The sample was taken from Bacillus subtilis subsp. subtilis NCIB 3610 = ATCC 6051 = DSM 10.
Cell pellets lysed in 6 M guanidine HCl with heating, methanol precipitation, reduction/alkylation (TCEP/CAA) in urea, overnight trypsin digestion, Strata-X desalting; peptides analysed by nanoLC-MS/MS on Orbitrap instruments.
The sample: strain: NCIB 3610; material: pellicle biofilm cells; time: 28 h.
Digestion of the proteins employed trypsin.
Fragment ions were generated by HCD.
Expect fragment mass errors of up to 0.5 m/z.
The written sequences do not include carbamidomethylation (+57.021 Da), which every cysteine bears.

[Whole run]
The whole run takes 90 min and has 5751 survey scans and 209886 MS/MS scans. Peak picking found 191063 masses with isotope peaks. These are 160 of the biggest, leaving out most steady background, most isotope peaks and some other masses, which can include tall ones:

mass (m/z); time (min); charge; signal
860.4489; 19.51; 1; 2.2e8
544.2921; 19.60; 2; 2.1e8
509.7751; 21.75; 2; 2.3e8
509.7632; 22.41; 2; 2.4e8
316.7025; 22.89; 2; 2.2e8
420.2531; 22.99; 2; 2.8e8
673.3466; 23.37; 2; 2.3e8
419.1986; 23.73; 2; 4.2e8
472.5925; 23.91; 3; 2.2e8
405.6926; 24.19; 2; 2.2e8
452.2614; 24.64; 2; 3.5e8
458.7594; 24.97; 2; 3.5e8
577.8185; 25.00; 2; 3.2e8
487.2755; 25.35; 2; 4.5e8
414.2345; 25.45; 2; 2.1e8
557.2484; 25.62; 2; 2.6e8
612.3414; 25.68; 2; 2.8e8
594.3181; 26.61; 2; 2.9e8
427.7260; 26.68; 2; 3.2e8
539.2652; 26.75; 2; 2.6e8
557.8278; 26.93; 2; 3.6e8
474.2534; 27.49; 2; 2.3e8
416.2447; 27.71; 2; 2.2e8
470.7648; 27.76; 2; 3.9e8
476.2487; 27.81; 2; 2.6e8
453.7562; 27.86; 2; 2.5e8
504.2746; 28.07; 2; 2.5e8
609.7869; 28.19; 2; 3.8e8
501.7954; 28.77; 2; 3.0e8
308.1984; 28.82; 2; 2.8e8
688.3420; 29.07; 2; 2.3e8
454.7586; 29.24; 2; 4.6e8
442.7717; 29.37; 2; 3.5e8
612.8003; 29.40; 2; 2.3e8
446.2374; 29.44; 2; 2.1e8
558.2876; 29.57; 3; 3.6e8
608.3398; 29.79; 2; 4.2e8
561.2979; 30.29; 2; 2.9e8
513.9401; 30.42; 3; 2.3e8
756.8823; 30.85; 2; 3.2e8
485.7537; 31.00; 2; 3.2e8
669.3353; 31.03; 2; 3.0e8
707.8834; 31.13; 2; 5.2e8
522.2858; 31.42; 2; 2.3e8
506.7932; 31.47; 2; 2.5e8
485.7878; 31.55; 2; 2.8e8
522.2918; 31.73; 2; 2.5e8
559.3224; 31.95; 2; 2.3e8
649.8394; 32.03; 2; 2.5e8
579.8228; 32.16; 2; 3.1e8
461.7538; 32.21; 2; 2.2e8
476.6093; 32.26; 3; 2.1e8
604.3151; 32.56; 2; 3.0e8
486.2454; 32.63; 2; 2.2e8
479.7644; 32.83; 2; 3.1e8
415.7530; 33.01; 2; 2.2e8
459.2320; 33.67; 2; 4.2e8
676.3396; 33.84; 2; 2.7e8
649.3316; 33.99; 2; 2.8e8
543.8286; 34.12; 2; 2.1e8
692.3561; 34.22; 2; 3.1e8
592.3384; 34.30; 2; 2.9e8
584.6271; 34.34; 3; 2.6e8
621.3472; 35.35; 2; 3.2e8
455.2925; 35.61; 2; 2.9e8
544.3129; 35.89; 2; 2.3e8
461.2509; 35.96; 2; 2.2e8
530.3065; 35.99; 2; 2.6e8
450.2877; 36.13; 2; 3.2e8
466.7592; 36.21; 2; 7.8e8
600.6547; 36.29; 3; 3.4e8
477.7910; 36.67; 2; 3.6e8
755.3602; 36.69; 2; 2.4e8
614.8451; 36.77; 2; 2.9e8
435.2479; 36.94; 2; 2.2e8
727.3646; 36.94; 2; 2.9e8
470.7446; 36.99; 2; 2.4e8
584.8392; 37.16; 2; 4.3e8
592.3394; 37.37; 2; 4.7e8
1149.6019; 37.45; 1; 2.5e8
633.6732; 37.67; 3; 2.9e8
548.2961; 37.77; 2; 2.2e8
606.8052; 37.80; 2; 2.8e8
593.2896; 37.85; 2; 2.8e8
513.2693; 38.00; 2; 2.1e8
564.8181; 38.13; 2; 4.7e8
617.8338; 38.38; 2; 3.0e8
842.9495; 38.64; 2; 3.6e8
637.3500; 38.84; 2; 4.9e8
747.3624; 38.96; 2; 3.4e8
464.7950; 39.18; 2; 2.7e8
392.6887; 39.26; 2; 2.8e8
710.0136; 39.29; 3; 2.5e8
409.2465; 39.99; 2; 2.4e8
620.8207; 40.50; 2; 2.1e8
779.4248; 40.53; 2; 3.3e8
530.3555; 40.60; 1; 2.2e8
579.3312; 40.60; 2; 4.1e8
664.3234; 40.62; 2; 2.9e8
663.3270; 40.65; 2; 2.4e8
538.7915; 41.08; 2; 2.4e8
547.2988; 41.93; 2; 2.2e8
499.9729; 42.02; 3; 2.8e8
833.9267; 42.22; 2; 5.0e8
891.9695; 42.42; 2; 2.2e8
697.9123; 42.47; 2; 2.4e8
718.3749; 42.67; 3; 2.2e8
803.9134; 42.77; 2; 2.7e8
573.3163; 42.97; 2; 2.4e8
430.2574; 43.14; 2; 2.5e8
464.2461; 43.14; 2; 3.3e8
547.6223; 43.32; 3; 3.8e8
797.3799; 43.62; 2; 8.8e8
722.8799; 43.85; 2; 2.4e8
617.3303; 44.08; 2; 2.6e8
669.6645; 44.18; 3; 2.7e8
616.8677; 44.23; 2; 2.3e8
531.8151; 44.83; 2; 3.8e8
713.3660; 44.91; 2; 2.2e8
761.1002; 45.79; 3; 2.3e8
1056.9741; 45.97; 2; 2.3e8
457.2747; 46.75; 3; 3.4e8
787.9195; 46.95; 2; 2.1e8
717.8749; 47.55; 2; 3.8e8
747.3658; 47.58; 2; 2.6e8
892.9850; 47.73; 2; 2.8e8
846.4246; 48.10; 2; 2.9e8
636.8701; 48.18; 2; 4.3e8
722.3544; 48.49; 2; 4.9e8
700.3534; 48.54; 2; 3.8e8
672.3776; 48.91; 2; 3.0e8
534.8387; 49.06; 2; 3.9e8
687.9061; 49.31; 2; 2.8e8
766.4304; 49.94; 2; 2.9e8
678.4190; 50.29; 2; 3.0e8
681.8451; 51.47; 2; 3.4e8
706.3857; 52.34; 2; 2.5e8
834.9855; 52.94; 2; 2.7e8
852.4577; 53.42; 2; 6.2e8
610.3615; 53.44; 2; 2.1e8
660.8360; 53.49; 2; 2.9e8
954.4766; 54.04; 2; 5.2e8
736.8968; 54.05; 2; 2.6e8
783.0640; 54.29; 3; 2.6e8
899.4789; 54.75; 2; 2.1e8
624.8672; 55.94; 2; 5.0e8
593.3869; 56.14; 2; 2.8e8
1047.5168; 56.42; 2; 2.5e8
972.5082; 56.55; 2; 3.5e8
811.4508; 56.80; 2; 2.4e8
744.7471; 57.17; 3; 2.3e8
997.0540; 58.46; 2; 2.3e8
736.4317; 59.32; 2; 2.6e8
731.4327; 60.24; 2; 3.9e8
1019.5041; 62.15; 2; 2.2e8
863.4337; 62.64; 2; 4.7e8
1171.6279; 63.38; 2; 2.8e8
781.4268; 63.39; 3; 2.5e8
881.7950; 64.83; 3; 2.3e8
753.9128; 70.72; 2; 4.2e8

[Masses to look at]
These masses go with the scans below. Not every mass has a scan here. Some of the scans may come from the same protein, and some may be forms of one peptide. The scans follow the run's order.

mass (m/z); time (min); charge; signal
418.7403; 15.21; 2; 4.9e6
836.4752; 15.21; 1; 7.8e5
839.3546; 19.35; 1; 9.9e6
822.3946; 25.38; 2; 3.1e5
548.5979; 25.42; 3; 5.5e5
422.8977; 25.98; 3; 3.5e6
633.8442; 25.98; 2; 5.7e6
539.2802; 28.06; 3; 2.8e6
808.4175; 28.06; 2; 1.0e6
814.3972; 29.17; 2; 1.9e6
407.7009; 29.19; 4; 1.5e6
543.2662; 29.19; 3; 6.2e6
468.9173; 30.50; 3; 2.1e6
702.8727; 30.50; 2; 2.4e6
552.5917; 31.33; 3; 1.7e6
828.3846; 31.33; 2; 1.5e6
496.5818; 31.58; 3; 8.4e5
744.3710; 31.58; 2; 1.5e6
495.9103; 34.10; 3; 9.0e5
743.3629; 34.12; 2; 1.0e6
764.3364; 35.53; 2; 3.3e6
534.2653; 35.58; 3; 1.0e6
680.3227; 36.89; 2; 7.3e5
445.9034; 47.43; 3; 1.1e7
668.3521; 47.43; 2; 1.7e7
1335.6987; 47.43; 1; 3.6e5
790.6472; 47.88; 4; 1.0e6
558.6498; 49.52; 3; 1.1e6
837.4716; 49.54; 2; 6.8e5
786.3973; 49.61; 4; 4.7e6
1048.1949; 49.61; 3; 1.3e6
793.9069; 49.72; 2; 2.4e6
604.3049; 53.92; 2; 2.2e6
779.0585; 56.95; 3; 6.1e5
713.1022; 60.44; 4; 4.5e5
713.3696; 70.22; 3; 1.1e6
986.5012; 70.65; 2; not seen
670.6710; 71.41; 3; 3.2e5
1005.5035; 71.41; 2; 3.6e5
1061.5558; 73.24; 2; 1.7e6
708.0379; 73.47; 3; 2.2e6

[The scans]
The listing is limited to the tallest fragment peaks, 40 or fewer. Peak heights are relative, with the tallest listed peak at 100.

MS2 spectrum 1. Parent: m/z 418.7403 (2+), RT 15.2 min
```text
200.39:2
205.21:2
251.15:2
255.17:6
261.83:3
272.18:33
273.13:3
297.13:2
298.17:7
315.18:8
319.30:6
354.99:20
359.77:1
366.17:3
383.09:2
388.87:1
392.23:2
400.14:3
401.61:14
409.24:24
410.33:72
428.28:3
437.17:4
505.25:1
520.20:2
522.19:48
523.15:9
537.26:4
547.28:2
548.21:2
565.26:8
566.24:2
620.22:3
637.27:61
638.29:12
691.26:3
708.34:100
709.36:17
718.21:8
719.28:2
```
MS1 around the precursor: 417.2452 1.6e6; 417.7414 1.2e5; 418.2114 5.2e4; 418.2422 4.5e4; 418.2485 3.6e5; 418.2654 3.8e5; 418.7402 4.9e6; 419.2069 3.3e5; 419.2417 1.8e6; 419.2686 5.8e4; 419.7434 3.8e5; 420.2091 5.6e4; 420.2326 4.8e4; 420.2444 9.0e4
Annotation:
y6: 708.34
y5: 637.27
y4: 522.19
y2: 272.18
y3: 409.24
y6^2: 354.99
y6 iso1: 709.36
y5 iso1: 638.29
y4 iso1: 523.15
b5: 565.26
b3: 315.18
b3-NH3: 298.17
y2-NH3: 255.17
y5^2: 319.30
a5: 537.26
y6-NH3: 691.26
y5-NH3: 620.22
y4^2: 261.83
b4: 428.28
b5-NH3: 548.21
y3-NH3: 392.23
b3-H2O: 297.13
b5-H2O: 547.28
b5 iso1: 566.24
Candidate sequences: {"KADLHPR": "very strong, 99%"}
Source protein: Cysteine--tRNA ligase (cysS, Q06752)

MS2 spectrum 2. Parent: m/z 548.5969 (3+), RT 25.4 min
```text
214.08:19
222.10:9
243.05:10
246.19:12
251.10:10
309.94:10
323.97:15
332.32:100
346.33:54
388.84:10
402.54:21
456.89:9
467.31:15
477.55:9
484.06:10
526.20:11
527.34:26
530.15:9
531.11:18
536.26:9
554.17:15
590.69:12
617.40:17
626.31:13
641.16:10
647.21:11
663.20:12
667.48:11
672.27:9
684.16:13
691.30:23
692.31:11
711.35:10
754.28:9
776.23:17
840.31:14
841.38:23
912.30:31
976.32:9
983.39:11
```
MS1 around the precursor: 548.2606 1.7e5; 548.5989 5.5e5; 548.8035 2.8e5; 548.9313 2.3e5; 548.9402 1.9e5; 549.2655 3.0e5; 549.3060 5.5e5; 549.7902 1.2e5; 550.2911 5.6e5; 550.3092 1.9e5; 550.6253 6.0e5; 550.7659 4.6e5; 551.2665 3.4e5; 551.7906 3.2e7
Annotation:
b6^2: 346.33
b6: 691.30
b7^2: 402.54
b2: 214.08
b11-H2O^2: 617.40
b5: 554.17
b8^2: 467.31
y7: 840.31
b11^2: 626.31
b10^2: 590.69
y2: 246.19
b6 iso1: 692.31
a5: 526.20
y11^2: 667.48
y6: 711.35
b5-H2O: 536.26
y12^3 or y8^2: 477.55
Candidate sequences: {"GRPGWHIECSAM[Oxidation]VK": "very strong, 99%"}
Source protein: Cysteine--tRNA ligase (cysS, Q06752)

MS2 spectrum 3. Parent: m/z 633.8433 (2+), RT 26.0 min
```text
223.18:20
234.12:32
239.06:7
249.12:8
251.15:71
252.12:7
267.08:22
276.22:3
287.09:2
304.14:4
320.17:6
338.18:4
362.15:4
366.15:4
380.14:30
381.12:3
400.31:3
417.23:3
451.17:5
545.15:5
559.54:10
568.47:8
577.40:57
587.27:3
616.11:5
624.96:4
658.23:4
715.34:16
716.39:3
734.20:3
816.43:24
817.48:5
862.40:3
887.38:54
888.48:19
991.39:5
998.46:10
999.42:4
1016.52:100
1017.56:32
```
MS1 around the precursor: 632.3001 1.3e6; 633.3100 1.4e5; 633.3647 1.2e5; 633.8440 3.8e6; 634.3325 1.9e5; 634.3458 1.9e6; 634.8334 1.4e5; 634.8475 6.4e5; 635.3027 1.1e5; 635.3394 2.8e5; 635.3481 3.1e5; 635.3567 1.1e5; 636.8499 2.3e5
Annotation:
y9: 1016.52
b2: 251.15
y10^2: 577.40
y8: 887.38
y9 iso1: 1017.56
b3: 380.14
y7: 816.43
a2: 223.18
y8 iso1: 888.48
y6: 715.34
y9-H2O: 998.46
y7 iso1: 817.48
b4: 451.17
y4: 545.15
b3-H2O: 362.15
precursor-H2O^2: 624.96
y2: 304.14
y5: 658.23
y6 iso1: 716.39
b3 iso1: 381.12
y3: 417.23
y2-NH3: 287.09
Candidate sequences: {"IHEATGLQIER": "very strong, 99%"}
Source protein: Methylglyoxal synthase (mgsA, P42980)

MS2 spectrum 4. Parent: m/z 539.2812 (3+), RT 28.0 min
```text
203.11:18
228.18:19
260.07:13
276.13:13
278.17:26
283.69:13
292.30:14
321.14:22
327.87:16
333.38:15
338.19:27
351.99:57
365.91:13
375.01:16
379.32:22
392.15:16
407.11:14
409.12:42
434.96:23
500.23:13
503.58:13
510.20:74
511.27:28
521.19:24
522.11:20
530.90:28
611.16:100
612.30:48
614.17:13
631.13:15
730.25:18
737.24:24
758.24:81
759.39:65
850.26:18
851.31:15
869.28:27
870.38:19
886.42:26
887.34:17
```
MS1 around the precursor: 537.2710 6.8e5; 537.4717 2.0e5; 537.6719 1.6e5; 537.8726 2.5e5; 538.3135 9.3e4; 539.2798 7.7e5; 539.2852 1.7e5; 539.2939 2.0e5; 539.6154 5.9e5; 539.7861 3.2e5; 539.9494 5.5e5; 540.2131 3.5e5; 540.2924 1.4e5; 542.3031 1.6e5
Annotation:
y5: 611.16
y6: 758.24
y4: 510.20
y5 iso1: 612.30
y3: 409.12
y4 iso1: 511.27
y2: 338.19
y7: 886.42
y2-NH3: 321.14
b6: 730.25
y7 iso1: 887.34
y3-NH3: 392.15
b8^2: 503.58
b6^2: 365.91
b5-NH3: 614.17
b4: 500.23
Candidate sequences: {"KKQDMVQFTTAYR": "very strong, 99%"}
Source protein: Methylglyoxal synthase (mgsA, P42980)

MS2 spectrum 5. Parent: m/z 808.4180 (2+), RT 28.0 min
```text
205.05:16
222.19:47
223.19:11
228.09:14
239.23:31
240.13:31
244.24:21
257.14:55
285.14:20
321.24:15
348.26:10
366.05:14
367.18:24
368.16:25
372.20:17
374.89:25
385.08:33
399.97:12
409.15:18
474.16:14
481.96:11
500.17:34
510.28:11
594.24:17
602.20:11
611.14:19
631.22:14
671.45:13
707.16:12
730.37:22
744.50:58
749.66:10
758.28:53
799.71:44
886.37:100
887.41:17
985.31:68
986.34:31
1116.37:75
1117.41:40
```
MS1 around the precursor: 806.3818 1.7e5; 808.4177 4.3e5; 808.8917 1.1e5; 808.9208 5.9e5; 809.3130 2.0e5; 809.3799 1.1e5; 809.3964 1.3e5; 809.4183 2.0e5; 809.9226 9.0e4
Same neutral mass as scan 4, in a different charge state and at about the same time. Shared peaks include scan 4's b4, b6, y3, y4, y5, y6 and y7.
Annotation:
y7: 886.37
y9: 1116.37
y8: 985.31
y12^2: 744.50
b2: 257.14
y6: 758.28
precursor-H2O^2: 799.71
y9 iso1: 1117.41
b4: 500.17
b3: 385.08
b2-NH3: 240.13
b2-H2O: 239.23
y8 iso1: 986.34
b3-NH3: 368.16
b3-H2O: 367.18
b6: 730.37
y5: 611.14
y3: 409.15
y5-NH3: 594.24
y7 iso1: 887.41
b5: 631.22
y11-H2O^2: 671.45
y4: 510.28
Candidate sequences: {"KKQDMVQFTTAYR": "very strong, 99%"}
Source protein: Methylglyoxal synthase (mgsA, P42980)

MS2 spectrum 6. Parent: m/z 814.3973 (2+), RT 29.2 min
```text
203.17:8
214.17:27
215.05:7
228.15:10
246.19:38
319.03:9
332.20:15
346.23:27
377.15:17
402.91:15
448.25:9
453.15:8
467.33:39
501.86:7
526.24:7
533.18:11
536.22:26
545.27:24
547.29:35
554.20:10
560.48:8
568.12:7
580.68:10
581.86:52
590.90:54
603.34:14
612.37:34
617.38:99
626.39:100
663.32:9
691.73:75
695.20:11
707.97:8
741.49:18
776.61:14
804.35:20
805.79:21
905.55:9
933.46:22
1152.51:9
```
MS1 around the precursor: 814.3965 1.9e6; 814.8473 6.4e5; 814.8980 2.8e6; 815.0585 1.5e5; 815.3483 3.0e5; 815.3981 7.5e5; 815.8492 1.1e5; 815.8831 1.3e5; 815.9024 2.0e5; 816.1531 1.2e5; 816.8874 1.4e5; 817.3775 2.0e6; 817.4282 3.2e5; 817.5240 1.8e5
Relative to scan 2, the neutral mass is about 15.99 Da lighter. The peaks in common include that scan's b2, b5, b7^2, b8^2, b10^2, b11^2 and y2. Moved by the same mass: that scan's y6 to 695.20.
Annotation:
b11^2: 626.39
b12^2 or b6: 691.73
b10^2: 590.90
b8^2: 467.33
y2: 246.19
b9^2: 547.29
b2: 214.17
b5-H2O: 536.22
b8: 933.46
b7: 804.35
b13^2: 741.49
y3: 377.15
b7^2: 402.91
y6: 695.20
b5: 554.20
y2-H2O: 228.15
y4: 448.25
a10: 1152.51
a6: 663.32
y12^2: 707.97
a5: 526.24
Candidate sequences: {"GRPGWHIECSAMVK": "very strong, 99%"}
Source protein: Cysteine--tRNA ligase (cysS, Q06752)

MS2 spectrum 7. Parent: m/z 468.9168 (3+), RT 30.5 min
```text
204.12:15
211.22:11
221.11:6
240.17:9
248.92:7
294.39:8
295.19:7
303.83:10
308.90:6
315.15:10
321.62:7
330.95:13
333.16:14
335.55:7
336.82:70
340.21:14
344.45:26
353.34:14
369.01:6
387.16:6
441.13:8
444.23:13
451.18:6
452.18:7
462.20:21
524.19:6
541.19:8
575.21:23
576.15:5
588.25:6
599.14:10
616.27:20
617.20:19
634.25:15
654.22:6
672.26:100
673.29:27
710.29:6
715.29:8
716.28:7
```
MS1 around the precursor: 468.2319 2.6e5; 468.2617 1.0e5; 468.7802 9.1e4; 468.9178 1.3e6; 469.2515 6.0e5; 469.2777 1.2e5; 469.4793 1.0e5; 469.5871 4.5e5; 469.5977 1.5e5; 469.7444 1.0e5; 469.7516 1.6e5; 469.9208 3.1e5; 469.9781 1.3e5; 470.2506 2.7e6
Annotation:
y6: 672.26
y6^2: 336.82
y6 iso1: 673.29
y5 or y10^2: 575.21
y4: 462.20
b5-H2O: 616.27
y2: 204.12
b5: 634.25
y3: 333.16
y3-H2O: 315.15
b2-NH3: 240.17
Candidate sequences: {"QKETFVPLEEGK": "very strong, 99%"}
Source protein: Cysteine--tRNA ligase (cysS, Q06752)

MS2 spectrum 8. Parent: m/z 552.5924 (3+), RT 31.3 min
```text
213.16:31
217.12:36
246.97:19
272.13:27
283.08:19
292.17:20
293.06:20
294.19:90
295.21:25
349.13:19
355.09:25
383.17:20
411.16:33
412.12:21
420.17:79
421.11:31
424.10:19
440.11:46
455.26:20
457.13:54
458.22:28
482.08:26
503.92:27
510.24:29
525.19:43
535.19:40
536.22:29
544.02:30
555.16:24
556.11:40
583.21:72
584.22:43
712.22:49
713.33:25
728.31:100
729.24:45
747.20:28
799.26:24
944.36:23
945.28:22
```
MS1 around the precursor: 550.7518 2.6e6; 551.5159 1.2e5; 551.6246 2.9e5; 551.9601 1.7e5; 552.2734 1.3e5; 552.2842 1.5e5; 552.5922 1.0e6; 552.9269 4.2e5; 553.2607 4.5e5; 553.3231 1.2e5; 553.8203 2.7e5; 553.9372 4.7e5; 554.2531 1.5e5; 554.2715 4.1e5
Annotation:
y6: 728.31
y2: 294.19
b4: 420.17
b5: 583.21
y3: 457.13
b6: 712.22
y6 iso1: 729.24
y4: 556.11
b4 iso1: 421.11
b6 iso1: 713.33
b7: 799.26
y8: 944.36
b5^2: 292.17
b3: 349.13
Candidate sequences: {"KGYAYESEGDVYFK": "very strong, 99%"}
Source protein: Cysteine--tRNA ligase (cysS, Q06752)

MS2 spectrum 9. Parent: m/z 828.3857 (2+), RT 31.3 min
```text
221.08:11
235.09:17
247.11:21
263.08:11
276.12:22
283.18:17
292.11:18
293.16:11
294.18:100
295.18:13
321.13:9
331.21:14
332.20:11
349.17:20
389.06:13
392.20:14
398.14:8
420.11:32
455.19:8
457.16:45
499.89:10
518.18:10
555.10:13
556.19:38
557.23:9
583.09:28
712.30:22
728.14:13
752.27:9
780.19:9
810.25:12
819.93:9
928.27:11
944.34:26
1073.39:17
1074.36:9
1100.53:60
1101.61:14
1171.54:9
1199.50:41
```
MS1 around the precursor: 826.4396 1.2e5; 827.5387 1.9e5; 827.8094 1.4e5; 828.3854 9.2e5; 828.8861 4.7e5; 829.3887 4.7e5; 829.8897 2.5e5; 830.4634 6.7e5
The same neutral mass as scan 8, at another charge and at about the same time. Shared peaks include scan 8's b4, b5, b6, y2, y3, y4, y6 and y8.
Annotation:
y2: 294.18
b10: 1100.53
y3: 457.16
b11: 1199.50
y4: 556.19
b4: 420.11
b5: 583.09
y8: 944.34
y2-H2O: 276.12
b6: 712.30
b3: 349.17
y9: 1073.39
b10 iso1: 1101.61
a4: 392.20
b3-H2O: 331.21
y6: 728.14
a5: 555.10
b8: 928.27
y4 iso1: 557.23
y9 iso1: 1074.36
a3: 321.13
Candidate sequences: {"KGYAYESEGDVYFK": "very strong, 99%"}
Source protein: Cysteine--tRNA ligase (cysS, Q06752)

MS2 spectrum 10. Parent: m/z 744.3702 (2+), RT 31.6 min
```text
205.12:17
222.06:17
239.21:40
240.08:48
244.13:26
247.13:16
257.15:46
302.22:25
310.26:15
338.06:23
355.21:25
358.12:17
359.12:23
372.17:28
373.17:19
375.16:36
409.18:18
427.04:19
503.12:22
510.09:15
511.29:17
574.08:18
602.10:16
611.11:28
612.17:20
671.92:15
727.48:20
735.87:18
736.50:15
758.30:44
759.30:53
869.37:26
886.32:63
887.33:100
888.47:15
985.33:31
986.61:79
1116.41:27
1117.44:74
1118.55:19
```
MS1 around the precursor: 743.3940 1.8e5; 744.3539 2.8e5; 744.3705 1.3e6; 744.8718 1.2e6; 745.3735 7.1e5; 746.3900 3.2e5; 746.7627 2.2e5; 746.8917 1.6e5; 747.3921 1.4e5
Relative to scan 5, the neutral mass is about 128.10 Da lighter. Recurring here: scan 5's y3, y4, y5, y6, y7, y8 and y9. Moved by the same mass: that scan's b3 to 257.15 (b2 here), b4 to 372.17 (b3 here), b5 to 503.12 (b4 here), b6 to 602.10 (b5 here).
Annotation:
y7: 886.32
b2-NH3: 240.08
b2: 257.15
y6: 758.30
y8: 985.33
b3: 372.17
y5: 611.11
y9: 1116.41
y7-NH3: 869.37
y2: 338.06
b4: 503.12
y3: 409.18
b5: 602.10
y4: 510.09
Candidate sequences: {"KQDMVQFTTAYR": "very strong, 99%"}
Source protein: Methylglyoxal synthase (mgsA, P42980)

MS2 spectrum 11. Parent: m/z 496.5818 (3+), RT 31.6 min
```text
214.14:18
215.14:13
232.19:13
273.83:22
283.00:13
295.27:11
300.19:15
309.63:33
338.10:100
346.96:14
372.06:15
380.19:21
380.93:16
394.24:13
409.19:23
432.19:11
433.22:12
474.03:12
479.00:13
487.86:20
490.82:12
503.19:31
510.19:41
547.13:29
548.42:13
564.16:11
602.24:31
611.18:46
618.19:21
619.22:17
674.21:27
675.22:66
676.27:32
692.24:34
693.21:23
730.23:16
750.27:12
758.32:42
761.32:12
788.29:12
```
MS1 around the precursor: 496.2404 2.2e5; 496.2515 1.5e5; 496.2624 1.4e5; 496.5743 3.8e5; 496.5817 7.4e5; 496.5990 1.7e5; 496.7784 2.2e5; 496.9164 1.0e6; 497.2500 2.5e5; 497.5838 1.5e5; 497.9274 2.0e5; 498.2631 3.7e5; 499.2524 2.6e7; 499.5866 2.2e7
The same neutral mass as scan 10, in a different charge state and at about the same time. Shared peaks include scan 10's b3, b4, b5, y2, y3, y4, y5 and y6.
Annotation:
y2: 338.10
y5: 611.18
y6: 758.32
y4: 510.19
b5: 602.24
b4: 503.19
y3: 409.19
b6: 730.23
b3: 372.06
precursor-H2O^3: 490.82
Candidate sequences: {"KQDMVQFTTAYR": "very strong, 99%"}
Source protein: Methylglyoxal synthase (mgsA, P42980)

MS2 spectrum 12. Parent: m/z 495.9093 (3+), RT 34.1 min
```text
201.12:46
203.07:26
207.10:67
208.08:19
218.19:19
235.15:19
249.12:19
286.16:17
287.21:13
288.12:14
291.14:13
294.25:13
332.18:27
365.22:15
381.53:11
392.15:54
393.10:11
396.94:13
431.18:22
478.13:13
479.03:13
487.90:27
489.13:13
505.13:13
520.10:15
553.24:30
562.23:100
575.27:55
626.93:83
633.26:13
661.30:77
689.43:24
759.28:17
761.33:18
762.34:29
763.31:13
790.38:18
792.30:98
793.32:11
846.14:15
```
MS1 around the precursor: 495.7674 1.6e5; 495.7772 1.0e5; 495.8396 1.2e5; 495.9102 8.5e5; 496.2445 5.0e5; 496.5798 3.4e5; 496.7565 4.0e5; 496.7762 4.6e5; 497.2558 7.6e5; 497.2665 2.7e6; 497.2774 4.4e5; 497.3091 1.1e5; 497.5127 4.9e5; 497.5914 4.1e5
Annotation:
b12-H2O^2: 661.30
a2: 207.10
b7^2: 392.15
y10^2: 553.24
y8^2: 431.18
b2: 235.15
y7: 761.33
y2-NH3: 286.16
y4: 520.10
y5: 633.26
y7^2: 381.53
Candidate sequences: {"AYFEDVGALGCRK": "very strong, 99%"}
Source protein: Cysteine--tRNA ligase (cysS, Q06752)

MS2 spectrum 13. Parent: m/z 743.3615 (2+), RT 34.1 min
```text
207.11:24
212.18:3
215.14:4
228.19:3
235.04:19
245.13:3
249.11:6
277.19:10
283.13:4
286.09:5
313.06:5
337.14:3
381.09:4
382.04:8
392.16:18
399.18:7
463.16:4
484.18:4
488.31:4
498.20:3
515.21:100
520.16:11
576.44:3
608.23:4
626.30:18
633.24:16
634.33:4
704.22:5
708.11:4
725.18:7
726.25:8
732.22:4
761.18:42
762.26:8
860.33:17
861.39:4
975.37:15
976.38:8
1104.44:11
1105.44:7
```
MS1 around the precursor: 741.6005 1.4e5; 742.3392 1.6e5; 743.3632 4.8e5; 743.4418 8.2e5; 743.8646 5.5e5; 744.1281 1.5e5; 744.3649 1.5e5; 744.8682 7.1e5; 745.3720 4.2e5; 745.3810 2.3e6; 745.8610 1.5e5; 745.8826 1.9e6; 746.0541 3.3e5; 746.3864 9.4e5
The same neutral mass as scan 12, at another charge and at about the same time. The peaks in common include scan 12's b2, y4, y5, y7 and y7^2.
Annotation:
y7: 761.18
a2: 207.11
b2: 235.04
y11^2 or b5: 626.30
y8: 860.33
y5: 633.24
y9: 975.37
y10: 1104.44
y4: 520.16
y7 iso1: 762.26
b3: 382.04
y9 iso1: 976.38
b6: 725.18
y10 iso1: 1105.44
y6: 704.22
y2-NH3: 286.09
y8 iso1: 861.39
y3: 463.16
y5 iso1: 634.33
y7^2: 381.09
b5-H2O: 608.23
y9^2: 488.31
Candidate sequences: {"AYFEDVGALGCRK": "very strong, 99%"}
Source protein: Cysteine--tRNA ligase (cysS, Q06752)

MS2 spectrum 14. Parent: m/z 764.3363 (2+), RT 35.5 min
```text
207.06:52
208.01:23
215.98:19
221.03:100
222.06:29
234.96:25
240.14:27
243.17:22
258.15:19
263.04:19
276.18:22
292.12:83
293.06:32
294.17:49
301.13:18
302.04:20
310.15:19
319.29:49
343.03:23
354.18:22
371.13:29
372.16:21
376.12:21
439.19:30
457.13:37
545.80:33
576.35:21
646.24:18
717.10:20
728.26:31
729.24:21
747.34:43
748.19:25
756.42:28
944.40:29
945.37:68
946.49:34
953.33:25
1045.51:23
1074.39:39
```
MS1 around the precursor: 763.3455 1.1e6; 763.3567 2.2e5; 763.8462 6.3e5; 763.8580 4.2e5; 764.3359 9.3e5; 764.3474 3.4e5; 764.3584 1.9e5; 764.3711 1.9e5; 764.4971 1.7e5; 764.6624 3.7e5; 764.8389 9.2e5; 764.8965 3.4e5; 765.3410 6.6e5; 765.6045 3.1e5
Against scan 8, the neutral mass is about 128.10 Da lighter. Recurring here: that scan's y2, y3, y6 and y8. Moved by the same mass: that scan's b3 to 221.03 (b2 here), b4 to 292.12 (b3 here).
Annotation:
b2: 221.03
b3: 292.12
y2: 294.17
y3: 457.13
y6: 728.26
y3-H2O: 439.19
y8: 944.40
y2-H2O: 276.18
Candidate sequences: {"GYAYESEGDVYFK": "very strong, 99%"}
Source protein: Cysteine--tRNA ligase (cysS, Q06752)

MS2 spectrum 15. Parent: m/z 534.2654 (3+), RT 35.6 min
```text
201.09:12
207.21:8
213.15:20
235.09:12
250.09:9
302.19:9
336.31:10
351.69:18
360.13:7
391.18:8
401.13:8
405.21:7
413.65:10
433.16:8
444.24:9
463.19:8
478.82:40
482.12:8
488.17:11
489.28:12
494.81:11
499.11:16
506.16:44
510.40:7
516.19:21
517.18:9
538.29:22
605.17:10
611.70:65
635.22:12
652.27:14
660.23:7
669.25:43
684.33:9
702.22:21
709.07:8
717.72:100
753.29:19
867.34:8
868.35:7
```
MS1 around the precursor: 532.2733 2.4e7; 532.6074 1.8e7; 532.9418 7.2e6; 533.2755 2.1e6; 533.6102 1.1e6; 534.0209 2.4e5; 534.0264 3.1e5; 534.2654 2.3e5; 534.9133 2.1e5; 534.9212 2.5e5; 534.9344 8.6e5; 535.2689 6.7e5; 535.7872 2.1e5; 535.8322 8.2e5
Annotation:
y6: 702.22
y6^2: 351.69
b5: 499.11
y5: 605.17
y6-H2O: 684.33
y3: 391.18
y7^2 or b8^2: 401.13
b5-NH3: 482.12
Candidate sequences: {"AANELGEDVPTISER": "strong, 90%"}
Source protein: Cysteine--tRNA ligase (cysS, Q06752)

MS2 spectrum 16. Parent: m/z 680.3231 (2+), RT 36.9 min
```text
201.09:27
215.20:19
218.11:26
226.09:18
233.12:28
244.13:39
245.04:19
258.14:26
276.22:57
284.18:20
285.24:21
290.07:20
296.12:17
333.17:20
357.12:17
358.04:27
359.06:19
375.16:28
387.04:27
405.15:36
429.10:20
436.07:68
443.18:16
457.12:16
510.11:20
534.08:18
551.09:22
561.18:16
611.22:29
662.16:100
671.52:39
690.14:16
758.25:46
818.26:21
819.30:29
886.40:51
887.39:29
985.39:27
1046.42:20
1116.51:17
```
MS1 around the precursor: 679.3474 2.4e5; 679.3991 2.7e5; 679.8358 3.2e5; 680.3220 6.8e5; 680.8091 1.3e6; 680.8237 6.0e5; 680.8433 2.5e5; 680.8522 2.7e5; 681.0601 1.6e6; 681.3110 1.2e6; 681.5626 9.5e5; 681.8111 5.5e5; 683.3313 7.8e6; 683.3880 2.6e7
Relative to scan 11, this peptide measures about 128.09 Da lighter. Recurring here: that scan's y4, y5 and y6. Moved by the same mass: that scan's b3 to 244.13 (b2 here), b4 to 375.16 (b3 here).
Annotation:
y7: 886.40
y6: 758.25
b2: 244.13
precursor-H2O^2: 671.52
y5: 611.22
y7 iso1: 887.39
b3: 375.16
b3-NH3: 358.04
y8: 985.39
y4: 510.11
b2-H2O: 226.09
b3-H2O: 357.12
y9: 1116.51
b4-NH3: 457.12
Candidate sequences: {"QDMVQFTTAYR": "very strong, 99%"}
Source protein: Methylglyoxal synthase (mgsA, P42980)

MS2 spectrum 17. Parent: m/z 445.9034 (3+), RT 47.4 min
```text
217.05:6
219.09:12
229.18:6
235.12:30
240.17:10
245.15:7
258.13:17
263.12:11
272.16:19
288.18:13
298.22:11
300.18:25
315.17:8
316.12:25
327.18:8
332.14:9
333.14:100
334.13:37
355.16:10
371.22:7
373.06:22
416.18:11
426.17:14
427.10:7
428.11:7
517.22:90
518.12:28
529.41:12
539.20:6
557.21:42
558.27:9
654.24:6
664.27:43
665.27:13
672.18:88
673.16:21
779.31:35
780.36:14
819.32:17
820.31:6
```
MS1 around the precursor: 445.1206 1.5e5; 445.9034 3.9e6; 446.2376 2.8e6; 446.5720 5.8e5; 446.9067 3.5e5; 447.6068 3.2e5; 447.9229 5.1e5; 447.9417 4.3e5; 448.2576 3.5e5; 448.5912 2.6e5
Annotation:
y2: 333.14
y4: 517.22
b6: 672.18
y5: 664.27
b5: 557.21
y6: 779.31
y4 iso1: 518.12
y2-NH3: 316.12
b3: 373.06
b6 iso1: 673.16
b2: 258.13
b7: 819.32
b4-H2O: 426.17
y6 iso1: 780.36
y5 iso1: 665.27
a4: 416.18
b3-H2O: 355.16
b5 iso1: 558.27
y2-H2O: 315.17
b5-H2O: 539.20
b6-H2O: 654.24
b7 iso1: 820.31
Candidate sequences: {"KEDALDFALWK": "very strong, 99%"}
Source protein: Cysteine--tRNA ligase (cysS, Q06752)

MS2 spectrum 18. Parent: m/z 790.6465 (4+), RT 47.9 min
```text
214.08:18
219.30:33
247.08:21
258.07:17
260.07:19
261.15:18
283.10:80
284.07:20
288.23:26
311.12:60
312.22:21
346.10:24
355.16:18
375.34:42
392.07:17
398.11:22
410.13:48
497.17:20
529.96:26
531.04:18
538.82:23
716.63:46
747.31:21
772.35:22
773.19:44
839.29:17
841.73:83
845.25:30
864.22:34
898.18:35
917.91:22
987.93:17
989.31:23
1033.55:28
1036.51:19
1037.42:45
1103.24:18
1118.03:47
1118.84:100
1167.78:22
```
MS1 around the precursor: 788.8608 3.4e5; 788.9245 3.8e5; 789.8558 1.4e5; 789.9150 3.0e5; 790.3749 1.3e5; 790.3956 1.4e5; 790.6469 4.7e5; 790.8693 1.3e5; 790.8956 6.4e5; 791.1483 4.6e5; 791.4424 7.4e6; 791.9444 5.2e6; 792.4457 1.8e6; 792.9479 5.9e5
Annotation:
y15^2: 841.73
a2: 283.10
b2: 311.12
b3: 410.13
y19^2: 1118.03
y13^2: 716.63
y14^2: 773.19
y3: 375.34
y16^2: 898.18
b14^2 or y23^3: 864.22
y9: 1033.55
y20^2: 1167.78
y18^2: 1036.51
b19-H2O^2: 1103.24
b3-H2O: 392.07
Candidate sequences: {"M[Oxidation]YVCGPTVYNYIHIGNARPAIVYDTVR at M+1": "strong, 90%"}
Source protein: Cysteine--tRNA ligase (cysS, Q06752)

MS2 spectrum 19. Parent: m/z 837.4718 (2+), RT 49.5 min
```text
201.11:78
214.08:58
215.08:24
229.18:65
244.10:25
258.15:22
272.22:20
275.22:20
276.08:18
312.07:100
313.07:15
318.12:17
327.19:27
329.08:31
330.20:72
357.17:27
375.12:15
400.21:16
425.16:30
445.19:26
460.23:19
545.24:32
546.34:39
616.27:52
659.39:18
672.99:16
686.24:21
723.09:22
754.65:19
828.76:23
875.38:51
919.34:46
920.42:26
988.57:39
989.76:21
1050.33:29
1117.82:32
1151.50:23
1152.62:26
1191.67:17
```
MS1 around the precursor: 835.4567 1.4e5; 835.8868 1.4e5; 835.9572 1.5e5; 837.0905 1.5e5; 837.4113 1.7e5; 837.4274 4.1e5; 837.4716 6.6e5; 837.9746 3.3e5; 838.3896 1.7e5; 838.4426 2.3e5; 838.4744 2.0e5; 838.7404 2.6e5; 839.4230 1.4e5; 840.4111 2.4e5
Annotation:
b3-H2O: 312.07
a2: 201.11
b3: 330.20
b2: 229.18
y11^2: 616.27
y8: 875.38
y9: 988.57
y5: 546.34
y10: 1117.82
b4-H2O: 425.16
y4: 445.19
precursor-H2O^2: 828.76
y2-NH3: 258.15
y9 iso1: 989.76
b6: 686.24
y2: 275.22
y6: 659.39
y12^2: 672.99
Candidate sequences: {"DITINELSEITGIKK": "very strong, 99%"}
Source protein: SPbeta prophage-derived uncharacterized HTH-type transcriptional regulator YopS (yopS, O34766)

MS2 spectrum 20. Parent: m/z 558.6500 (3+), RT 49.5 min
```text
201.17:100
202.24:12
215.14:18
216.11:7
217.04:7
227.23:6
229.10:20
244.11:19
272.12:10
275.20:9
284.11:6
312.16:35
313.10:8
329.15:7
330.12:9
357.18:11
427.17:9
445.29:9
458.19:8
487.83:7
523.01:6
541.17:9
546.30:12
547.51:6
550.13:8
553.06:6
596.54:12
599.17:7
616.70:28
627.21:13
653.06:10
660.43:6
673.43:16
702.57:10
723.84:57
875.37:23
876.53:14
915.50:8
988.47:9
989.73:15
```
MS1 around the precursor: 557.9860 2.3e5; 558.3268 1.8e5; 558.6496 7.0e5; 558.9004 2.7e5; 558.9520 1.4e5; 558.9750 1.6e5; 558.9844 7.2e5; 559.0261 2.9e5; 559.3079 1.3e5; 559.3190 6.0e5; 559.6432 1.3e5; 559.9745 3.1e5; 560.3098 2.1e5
Same neutral mass as scan 19, at another charge and at about the same time. Recurring here: that scan's b2, b3, y2, y4, y5, y8, y9 and y11^2.
Annotation:
a2: 201.17
y13^2: 723.84
b3-H2O: 312.16
y11^2: 616.70
y8: 875.37
b2: 229.10
y8 iso1: 876.53
y5: 546.30
y9: 988.47
b3: 330.12
y4-H2O: 427.17
y2: 275.20
y4: 445.29
Candidate sequences: {"DITINELSEITGIKK": "very strong, 99%"}
Source protein: SPbeta prophage-derived uncharacterized HTH-type transcriptional regulator YopS (yopS, O34766)

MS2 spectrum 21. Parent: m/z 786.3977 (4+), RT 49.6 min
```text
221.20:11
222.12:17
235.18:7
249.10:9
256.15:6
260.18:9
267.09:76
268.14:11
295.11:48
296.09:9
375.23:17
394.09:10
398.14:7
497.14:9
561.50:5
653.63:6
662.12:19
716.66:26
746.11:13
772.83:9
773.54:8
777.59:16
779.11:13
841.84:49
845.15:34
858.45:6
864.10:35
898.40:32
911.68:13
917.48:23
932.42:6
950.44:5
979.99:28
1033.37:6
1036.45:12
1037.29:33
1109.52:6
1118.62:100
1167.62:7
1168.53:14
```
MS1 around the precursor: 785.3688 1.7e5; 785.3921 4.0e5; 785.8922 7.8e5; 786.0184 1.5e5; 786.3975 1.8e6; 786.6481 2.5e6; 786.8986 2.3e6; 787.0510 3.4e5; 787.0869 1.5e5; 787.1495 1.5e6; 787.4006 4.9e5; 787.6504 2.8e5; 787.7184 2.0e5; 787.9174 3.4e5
Annotation:
a2: 267.09
y15^2: 841.84
b2: 295.11
y23^3: 864.10
y22^3: 845.15
y16^2: 898.40
y17^2: 979.99
y13^2: 716.66
y3: 375.23
b10-NH3: 1168.53
y20^3: 779.11
y19^3: 746.11
y18^2: 1036.45
b3: 394.09
y14^2: 772.83
y2-H2O: 256.15
y9: 1033.37
y17^3: 653.63
y25^3: 950.44
y15^3: 561.50
Candidate sequences: {"MYVCGPTVYNYIHIGNARPAIVYDTVR": "very strong, 99%"}
Source protein: Cysteine--tRNA ligase (cysS, Q06752)

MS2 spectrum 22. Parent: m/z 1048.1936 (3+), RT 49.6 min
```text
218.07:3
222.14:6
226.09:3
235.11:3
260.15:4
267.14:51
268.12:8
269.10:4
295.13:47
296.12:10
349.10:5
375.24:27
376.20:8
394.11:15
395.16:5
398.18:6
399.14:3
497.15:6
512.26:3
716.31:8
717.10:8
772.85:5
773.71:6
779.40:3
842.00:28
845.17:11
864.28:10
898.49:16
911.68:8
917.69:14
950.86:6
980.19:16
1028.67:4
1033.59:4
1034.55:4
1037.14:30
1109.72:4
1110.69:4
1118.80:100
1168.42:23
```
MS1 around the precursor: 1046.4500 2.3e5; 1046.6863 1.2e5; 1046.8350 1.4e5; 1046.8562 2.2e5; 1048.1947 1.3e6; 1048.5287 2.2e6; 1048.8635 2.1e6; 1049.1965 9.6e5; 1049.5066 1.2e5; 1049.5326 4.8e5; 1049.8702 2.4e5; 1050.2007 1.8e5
The same neutral mass as scan 21, at another charge and at about the same time. Recurring here: scan 21's b2, b3, y3, y9, y13^2, y16^2, y22^3 and y23^3.
Annotation:
a2: 267.14
b2: 295.13
y3: 375.24
y16^2: 898.49
b3: 394.11
y22^3: 845.17
y23^3: 864.28
y13^2: 716.31
b3 iso1: 395.16
y9: 1033.59
Candidate sequences: {"MYVCGPTVYNYIHIGNARPAIVYDTVR": "strong, 90%"}
Source protein: Cysteine--tRNA ligase (cysS, Q06752)

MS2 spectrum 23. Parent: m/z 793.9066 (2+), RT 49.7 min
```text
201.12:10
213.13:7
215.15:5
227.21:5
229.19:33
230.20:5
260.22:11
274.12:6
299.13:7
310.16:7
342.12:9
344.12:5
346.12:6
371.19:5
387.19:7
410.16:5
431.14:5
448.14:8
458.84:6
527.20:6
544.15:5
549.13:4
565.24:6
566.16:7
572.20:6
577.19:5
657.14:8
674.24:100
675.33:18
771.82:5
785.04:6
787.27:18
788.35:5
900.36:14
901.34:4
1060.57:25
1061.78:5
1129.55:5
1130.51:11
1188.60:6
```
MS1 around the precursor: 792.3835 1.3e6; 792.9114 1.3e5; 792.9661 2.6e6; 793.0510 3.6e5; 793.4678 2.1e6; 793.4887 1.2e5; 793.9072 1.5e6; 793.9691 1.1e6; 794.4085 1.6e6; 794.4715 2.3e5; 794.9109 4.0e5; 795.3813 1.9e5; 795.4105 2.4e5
Annotation:
y5: 674.24
b2: 229.19
y8: 1060.57
y6: 787.27
y5 iso1: 675.33
y7: 900.36
a2: 201.12
b3: 342.12
y5-NH3: 657.14
y3: 448.14
precursor-H2O^2: 785.04
b5: 527.20
y9: 1188.60
a4: 371.19
y6 iso1: 788.35
y3-NH3: 431.14
y4: 577.19
y7 iso1: 901.34
Candidate sequences: {"VEIGQCLIPELCR": "very strong, 99%"}
Source protein: SPbeta prophage-derived uncharacterized HTH-type transcriptional regulator YopS (yopS, O34766)

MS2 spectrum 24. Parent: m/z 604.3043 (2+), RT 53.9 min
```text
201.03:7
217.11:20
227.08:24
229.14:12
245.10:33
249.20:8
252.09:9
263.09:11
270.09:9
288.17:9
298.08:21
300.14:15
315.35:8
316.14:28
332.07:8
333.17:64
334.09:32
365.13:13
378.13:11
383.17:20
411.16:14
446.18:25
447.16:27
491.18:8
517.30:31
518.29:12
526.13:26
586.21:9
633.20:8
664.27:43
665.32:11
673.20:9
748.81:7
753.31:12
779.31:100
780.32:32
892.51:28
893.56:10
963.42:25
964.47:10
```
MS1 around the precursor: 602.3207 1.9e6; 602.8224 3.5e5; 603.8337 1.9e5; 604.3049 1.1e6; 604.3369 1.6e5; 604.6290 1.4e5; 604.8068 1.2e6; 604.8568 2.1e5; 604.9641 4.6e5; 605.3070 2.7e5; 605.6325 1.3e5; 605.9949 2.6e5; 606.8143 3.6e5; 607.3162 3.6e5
Relative to scan 17, the neutral mass is about 128.09 Da lighter. Recurring here: that scan's y2, y4, y5 and y6. Shifted by that mass: that scan's b3 to 245.10 (b2 here).
Annotation:
y6: 779.31
y2: 333.17
y5: 664.27
b2: 245.10
y6 iso1: 780.32
y4: 517.30
b3: 316.14
y7: 892.51
b5-H2O: 526.13
y8: 963.42
y3: 446.18
b2-H2O: 227.08
b3-H2O: 298.08
a2: 217.11
b4-H2O: 411.16
y4 iso1: 518.29
y5 iso1: 665.32
y8 iso1: 964.47
y7 iso1: 893.56
a3: 288.17
b6-H2O: 673.20
y2-H2O: 315.35
Candidate sequences: {"EDALDFALWK": "very strong, 99%"}
Source protein: Cysteine--tRNA ligase (cysS, Q06752)

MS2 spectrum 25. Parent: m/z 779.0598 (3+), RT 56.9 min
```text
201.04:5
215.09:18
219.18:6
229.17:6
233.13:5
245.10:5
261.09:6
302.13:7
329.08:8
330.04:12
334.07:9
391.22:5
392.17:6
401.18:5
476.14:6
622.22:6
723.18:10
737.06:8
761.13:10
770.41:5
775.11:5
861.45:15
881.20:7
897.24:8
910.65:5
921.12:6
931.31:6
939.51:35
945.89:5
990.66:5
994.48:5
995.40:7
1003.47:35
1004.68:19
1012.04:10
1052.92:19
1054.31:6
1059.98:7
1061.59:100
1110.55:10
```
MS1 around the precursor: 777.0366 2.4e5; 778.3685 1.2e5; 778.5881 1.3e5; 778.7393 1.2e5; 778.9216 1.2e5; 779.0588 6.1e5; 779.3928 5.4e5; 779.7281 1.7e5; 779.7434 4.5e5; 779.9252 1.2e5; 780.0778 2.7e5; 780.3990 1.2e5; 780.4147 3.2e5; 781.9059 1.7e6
Annotation:
y17^2: 1003.47
b18^2: 1052.92
b2: 215.09
b3: 330.04
y12^2: 723.18
y3: 329.08
a3: 302.13
y17-H2O^2: 994.48
y15^2: 910.65
Candidate sequences: {"TLDEGVFEFRDLLRGEEPNV": "strong, 90%"}
Source protein: Methylglyoxal synthase (mgsA, P42980)

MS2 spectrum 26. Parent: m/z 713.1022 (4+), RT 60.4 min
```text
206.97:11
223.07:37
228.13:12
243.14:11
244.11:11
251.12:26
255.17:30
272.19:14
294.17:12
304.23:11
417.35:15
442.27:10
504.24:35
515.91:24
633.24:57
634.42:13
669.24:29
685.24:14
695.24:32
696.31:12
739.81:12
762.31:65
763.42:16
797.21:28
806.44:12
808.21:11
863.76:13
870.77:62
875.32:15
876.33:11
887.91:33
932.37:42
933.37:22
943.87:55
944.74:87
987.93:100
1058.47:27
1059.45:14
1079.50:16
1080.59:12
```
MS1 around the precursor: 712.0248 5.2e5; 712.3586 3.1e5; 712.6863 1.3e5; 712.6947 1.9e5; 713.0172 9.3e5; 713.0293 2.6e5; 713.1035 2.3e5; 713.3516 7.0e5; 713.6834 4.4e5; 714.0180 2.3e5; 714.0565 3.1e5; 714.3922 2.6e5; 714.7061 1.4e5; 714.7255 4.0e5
Annotation:
y17^2 or b18^2: 987.93
b17^2: 944.74
b7: 762.31
b16^2: 887.91
y9-NH3: 1058.47
b7 iso1: 763.42
y7 or b8: 875.32
y9-NH3 iso1: 1059.45
y4^2: 244.11
Candidate sequences: {"EDALDFALWKAAKEGEISWDSPWGK": "strong, 90%"}
Source protein: Cysteine--tRNA ligase (cysS, Q06752)

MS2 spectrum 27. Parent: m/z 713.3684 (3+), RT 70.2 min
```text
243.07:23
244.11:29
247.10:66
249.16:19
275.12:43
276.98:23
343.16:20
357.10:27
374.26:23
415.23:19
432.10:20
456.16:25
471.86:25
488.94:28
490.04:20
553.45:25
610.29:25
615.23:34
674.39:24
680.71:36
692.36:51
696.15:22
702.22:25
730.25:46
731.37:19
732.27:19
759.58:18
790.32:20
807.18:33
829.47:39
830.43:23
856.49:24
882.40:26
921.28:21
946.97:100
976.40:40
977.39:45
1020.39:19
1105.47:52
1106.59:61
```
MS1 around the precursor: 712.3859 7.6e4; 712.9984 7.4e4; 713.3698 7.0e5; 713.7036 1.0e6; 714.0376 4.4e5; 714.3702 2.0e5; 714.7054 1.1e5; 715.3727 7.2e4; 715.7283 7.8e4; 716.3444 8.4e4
Annotation:
y16^2: 946.97
b2: 247.10
y9: 1105.47
y6: 730.25
y2: 275.12
y8: 976.40
y7: 829.47
y17^3: 680.71
y5: 615.23
b7: 807.18
y4^2: 244.11
y8^2: 488.94
y3-NH3: 357.10
y10^2: 610.29
y12^2: 702.22
y9^2: 553.45
y3: 374.26
y7 iso1: 830.43
y6 iso1: 731.37
y7^2: 415.23
y17^2: 1020.39
y13^2: 759.58
Candidate sequences: {"VM[Oxidation]ENMDAIIEFVDQLVKK": "very strong, 98%"}
Source protein: Cysteine--tRNA ligase (cysS, Q06752)

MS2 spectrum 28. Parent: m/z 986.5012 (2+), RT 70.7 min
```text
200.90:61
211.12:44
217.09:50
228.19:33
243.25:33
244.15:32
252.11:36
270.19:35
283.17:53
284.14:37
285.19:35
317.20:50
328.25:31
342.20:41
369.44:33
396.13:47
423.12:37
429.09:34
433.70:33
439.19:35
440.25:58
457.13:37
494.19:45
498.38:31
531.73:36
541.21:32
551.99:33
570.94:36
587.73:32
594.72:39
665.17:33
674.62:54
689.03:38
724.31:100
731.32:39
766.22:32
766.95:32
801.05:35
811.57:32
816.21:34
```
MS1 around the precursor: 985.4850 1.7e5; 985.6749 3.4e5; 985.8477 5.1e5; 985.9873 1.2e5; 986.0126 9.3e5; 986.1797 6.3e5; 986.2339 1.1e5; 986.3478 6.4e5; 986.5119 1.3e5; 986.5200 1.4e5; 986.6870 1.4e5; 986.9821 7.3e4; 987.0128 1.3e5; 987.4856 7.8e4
Annotation: -
Candidate sequences: unknown

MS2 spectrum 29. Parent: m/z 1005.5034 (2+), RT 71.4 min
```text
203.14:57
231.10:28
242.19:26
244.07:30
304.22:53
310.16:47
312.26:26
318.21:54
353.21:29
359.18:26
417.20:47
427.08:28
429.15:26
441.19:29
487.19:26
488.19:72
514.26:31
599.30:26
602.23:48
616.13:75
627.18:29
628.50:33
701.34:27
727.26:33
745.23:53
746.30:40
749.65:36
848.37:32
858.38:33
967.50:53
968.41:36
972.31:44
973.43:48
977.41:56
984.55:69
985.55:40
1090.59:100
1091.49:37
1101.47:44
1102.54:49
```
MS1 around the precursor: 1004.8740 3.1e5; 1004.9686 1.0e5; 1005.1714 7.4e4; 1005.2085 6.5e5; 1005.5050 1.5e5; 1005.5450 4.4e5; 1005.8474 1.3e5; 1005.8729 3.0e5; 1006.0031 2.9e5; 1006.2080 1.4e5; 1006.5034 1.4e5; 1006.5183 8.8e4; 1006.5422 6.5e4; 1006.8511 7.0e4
Compared with scan 27, this peptide measures about 128.09 Da lighter. Moved by the same mass: scan 27's y5 to 487.19 (y4 here), y6 to 602.23 (y5 here), y7 to 701.34 (y6 here), y8 to 848.37 (y7 here), y9 to 977.41 (y8 here).
Annotation:
y9: 1090.59
a2: 203.14
y8: 977.41
y5: 602.23
y9 iso1: 1091.49
y7: 848.37
b2: 231.10
y6: 701.34
y4: 487.19
y3: 359.18
Candidate sequences: {"VMENM[Oxidation]DAIIEFVDQLVK": "very strong, 98%"}
Source protein: Cysteine--tRNA ligase (cysS, Q06752)

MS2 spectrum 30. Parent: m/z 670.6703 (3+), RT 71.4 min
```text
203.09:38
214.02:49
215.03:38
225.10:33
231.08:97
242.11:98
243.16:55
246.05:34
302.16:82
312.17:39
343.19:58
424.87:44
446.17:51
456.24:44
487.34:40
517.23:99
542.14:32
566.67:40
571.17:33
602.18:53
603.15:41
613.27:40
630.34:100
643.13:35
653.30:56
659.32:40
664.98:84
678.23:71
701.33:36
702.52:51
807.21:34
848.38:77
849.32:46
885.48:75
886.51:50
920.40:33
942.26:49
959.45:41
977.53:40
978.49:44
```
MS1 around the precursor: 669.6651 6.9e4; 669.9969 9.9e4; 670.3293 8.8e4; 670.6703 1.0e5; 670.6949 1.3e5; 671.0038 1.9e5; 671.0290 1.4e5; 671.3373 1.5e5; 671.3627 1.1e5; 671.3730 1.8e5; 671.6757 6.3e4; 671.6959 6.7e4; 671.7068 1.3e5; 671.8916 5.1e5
The same neutral mass as scan 29, in a different charge state and at about the same time. The peaks in common include that scan's b2, y4, y5, y6, y7 and y8.
Annotation:
b9^2: 517.23
b2: 231.08
precursor-H2O^3: 664.98
y7: 848.38
y5: 602.18
y7 iso1: 849.32
y8: 977.53
y4: 487.34
a2: 203.09
y6: 701.33
b7: 807.21
y2: 246.05
b8: 920.40
Candidate sequences: {"VMENM[Oxidation]DAIIEFVDQLVK": "moderate, 70%", "VM[Oxidation]ENMDAIIEFVDQLVK": "very weak, 25%"}
The fragments leave the site open.
Source protein: Cysteine--tRNA ligase (cysS, Q06752)

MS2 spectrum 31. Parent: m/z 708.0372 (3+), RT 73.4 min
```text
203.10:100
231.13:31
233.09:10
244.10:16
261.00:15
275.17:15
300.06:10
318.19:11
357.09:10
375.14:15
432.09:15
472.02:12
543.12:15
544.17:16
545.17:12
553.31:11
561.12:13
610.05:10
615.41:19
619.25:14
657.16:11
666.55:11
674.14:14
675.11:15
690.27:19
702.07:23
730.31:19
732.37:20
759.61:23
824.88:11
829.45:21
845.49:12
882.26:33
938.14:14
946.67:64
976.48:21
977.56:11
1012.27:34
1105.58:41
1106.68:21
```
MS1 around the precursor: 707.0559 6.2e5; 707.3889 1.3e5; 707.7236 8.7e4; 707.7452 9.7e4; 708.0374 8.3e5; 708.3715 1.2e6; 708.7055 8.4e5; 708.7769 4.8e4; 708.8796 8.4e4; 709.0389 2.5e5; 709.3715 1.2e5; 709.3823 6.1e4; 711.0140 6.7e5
Compared with scan 27, this peptide measures about 15.99 Da lighter. The peaks in common include scan 27's y6, y7, y8, y9, y9^2, y10^2, y13^2 and y16^2. Shifted by that mass, divided by the ion's charge: scan 27's b2 to 231.13, y17^2 to 1012.27, y17^3 to 675.11.
Annotation:
a2: 203.10
y16^2: 946.67
y9: 1105.58
y17^2: 1012.27
y15^2: 882.26
b2: 231.13
y13^2: 759.61
y7: 829.45
y8: 976.48
y9 iso1: 1106.68
y5: 615.41
y6: 730.31
y4^2: 244.10
y2: 275.17
y17^3: 675.11
y11^2: 666.55
y8 iso1: 977.56
y14^2: 824.88
y9^2: 553.31
y10^2: 610.05
Candidate sequences: {"VMENMDAIIEFVDQLVKK": "very strong, 99%"}
Source protein: Cysteine--tRNA ligase (cysS, Q06752)

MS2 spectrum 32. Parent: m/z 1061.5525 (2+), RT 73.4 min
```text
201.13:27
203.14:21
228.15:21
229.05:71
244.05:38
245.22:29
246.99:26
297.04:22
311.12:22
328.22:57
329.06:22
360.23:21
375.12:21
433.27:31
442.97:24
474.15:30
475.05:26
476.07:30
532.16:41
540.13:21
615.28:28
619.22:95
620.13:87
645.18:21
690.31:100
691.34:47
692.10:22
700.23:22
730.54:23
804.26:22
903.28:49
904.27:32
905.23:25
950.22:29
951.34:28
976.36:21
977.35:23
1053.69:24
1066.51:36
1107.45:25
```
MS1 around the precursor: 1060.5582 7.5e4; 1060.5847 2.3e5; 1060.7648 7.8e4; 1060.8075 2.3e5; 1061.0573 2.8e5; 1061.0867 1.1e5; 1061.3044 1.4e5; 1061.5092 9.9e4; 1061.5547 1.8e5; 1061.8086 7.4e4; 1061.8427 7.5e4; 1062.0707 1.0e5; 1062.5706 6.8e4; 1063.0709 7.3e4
The same neutral mass as scan 31, at another charge and at about the same time. Shared peaks include scan 31's y5, y6 and y8.
Annotation:
b4: 474.15
y5: 615.28
y6: 730.54
b3: 360.23
a2: 203.14
y8: 976.36
Candidate sequences: {"VMENMDAIIEFVDQLVKK": "strong, 90%"}
Source protein: Cysteine--tRNA ligase (cysS, Q06752)

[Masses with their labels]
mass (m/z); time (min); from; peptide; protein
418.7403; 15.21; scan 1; KADLHPR; cysS
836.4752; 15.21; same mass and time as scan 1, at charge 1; KADLHPR; cysS
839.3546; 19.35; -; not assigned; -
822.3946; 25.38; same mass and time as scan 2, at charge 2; GRPGWHIECSAM[Oxidation]VK; cysS
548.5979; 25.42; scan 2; GRPGWHIECSAM[Oxidation]VK; cysS
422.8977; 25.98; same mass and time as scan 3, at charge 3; IHEATGLQIER; mgsA
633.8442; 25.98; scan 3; IHEATGLQIER; mgsA
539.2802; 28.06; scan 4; KKQDMVQFTTAYR; mgsA
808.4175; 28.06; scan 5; KKQDMVQFTTAYR; mgsA
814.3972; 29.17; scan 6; GRPGWHIECSAMVK; cysS
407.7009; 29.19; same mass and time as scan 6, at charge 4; GRPGWHIECSAMVK; cysS
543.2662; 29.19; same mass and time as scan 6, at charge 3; GRPGWHIECSAMVK; cysS
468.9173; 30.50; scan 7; QKETFVPLEEGK; cysS
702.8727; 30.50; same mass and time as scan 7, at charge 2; QKETFVPLEEGK; cysS
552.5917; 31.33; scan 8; KGYAYESEGDVYFK; cysS
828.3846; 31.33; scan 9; KGYAYESEGDVYFK; cysS
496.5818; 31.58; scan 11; KQDMVQFTTAYR; mgsA
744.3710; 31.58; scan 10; KQDMVQFTTAYR; mgsA
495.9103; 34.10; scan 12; AYFEDVGALGCRK; cysS
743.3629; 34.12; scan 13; AYFEDVGALGCRK; cysS
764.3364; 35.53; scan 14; GYAYESEGDVYFK; cysS
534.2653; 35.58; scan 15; AANELGEDVPTISER; cysS
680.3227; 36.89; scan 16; QDMVQFTTAYR; mgsA
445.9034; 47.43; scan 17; KEDALDFALWK; cysS
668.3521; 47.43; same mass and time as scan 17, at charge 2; KEDALDFALWK; cysS
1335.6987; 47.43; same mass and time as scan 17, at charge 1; KEDALDFALWK; cysS
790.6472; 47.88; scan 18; M[Oxidation]YVCGPTVYNYIHIGNARPAIVYDTVR at M+1; cysS
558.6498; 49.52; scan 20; DITINELSEITGIKK; yopS
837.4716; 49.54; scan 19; DITINELSEITGIKK; yopS
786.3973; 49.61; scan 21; MYVCGPTVYNYIHIGNARPAIVYDTVR; cysS
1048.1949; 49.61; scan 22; MYVCGPTVYNYIHIGNARPAIVYDTVR; cysS
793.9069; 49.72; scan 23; VEIGQCLIPELCR; yopS
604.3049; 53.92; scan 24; EDALDFALWK; cysS
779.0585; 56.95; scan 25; TLDEGVFEFRDLLRGEEPNV; mgsA
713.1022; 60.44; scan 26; EDALDFALWKAAKEGEISWDSPWGK; cysS
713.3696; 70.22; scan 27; VM[Oxidation]ENMDAIIEFVDQLVKK; cysS
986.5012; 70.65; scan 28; not assigned; -
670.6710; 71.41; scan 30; VMENM[Oxidation]DAIIEFVDQLVK (site uncertain); cysS
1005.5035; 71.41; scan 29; VMENM[Oxidation]DAIIEFVDQLVK; cysS
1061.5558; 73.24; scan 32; VMENMDAIIEFVDQLVKK; cysS
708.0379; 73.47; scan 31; VMENMDAIIEFVDQLVKK; cysS

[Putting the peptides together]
- Scans 1, 2, 6, 7, 8, 9, 12, 13, 14, 15, 17, 18, 21, 22, 24, 26, 27, 29, 30, 31 and 32: 13 peptides of Cysteine--tRNA ligase (cysS, Q06752). These scans cover residues 12-23, 26-52, 78-92, 96-145 and 175-214 of its 466 residues.
- Scans 3, 4, 5, 10, 11, 16 and 25: 5 peptides of Methylglyoxal synthase (mgsA, P42980). These scans cover residues 11-23, 41-51 and 118-137 of its 137 residues.
- Scans 19, 20 and 23: 2 peptides of SPbeta prophage-derived uncharacterized HTH-type transcriptional regulator YopS (yopS, O34766). These scans cover residues 4-16 and 19-33 of its 74 residues.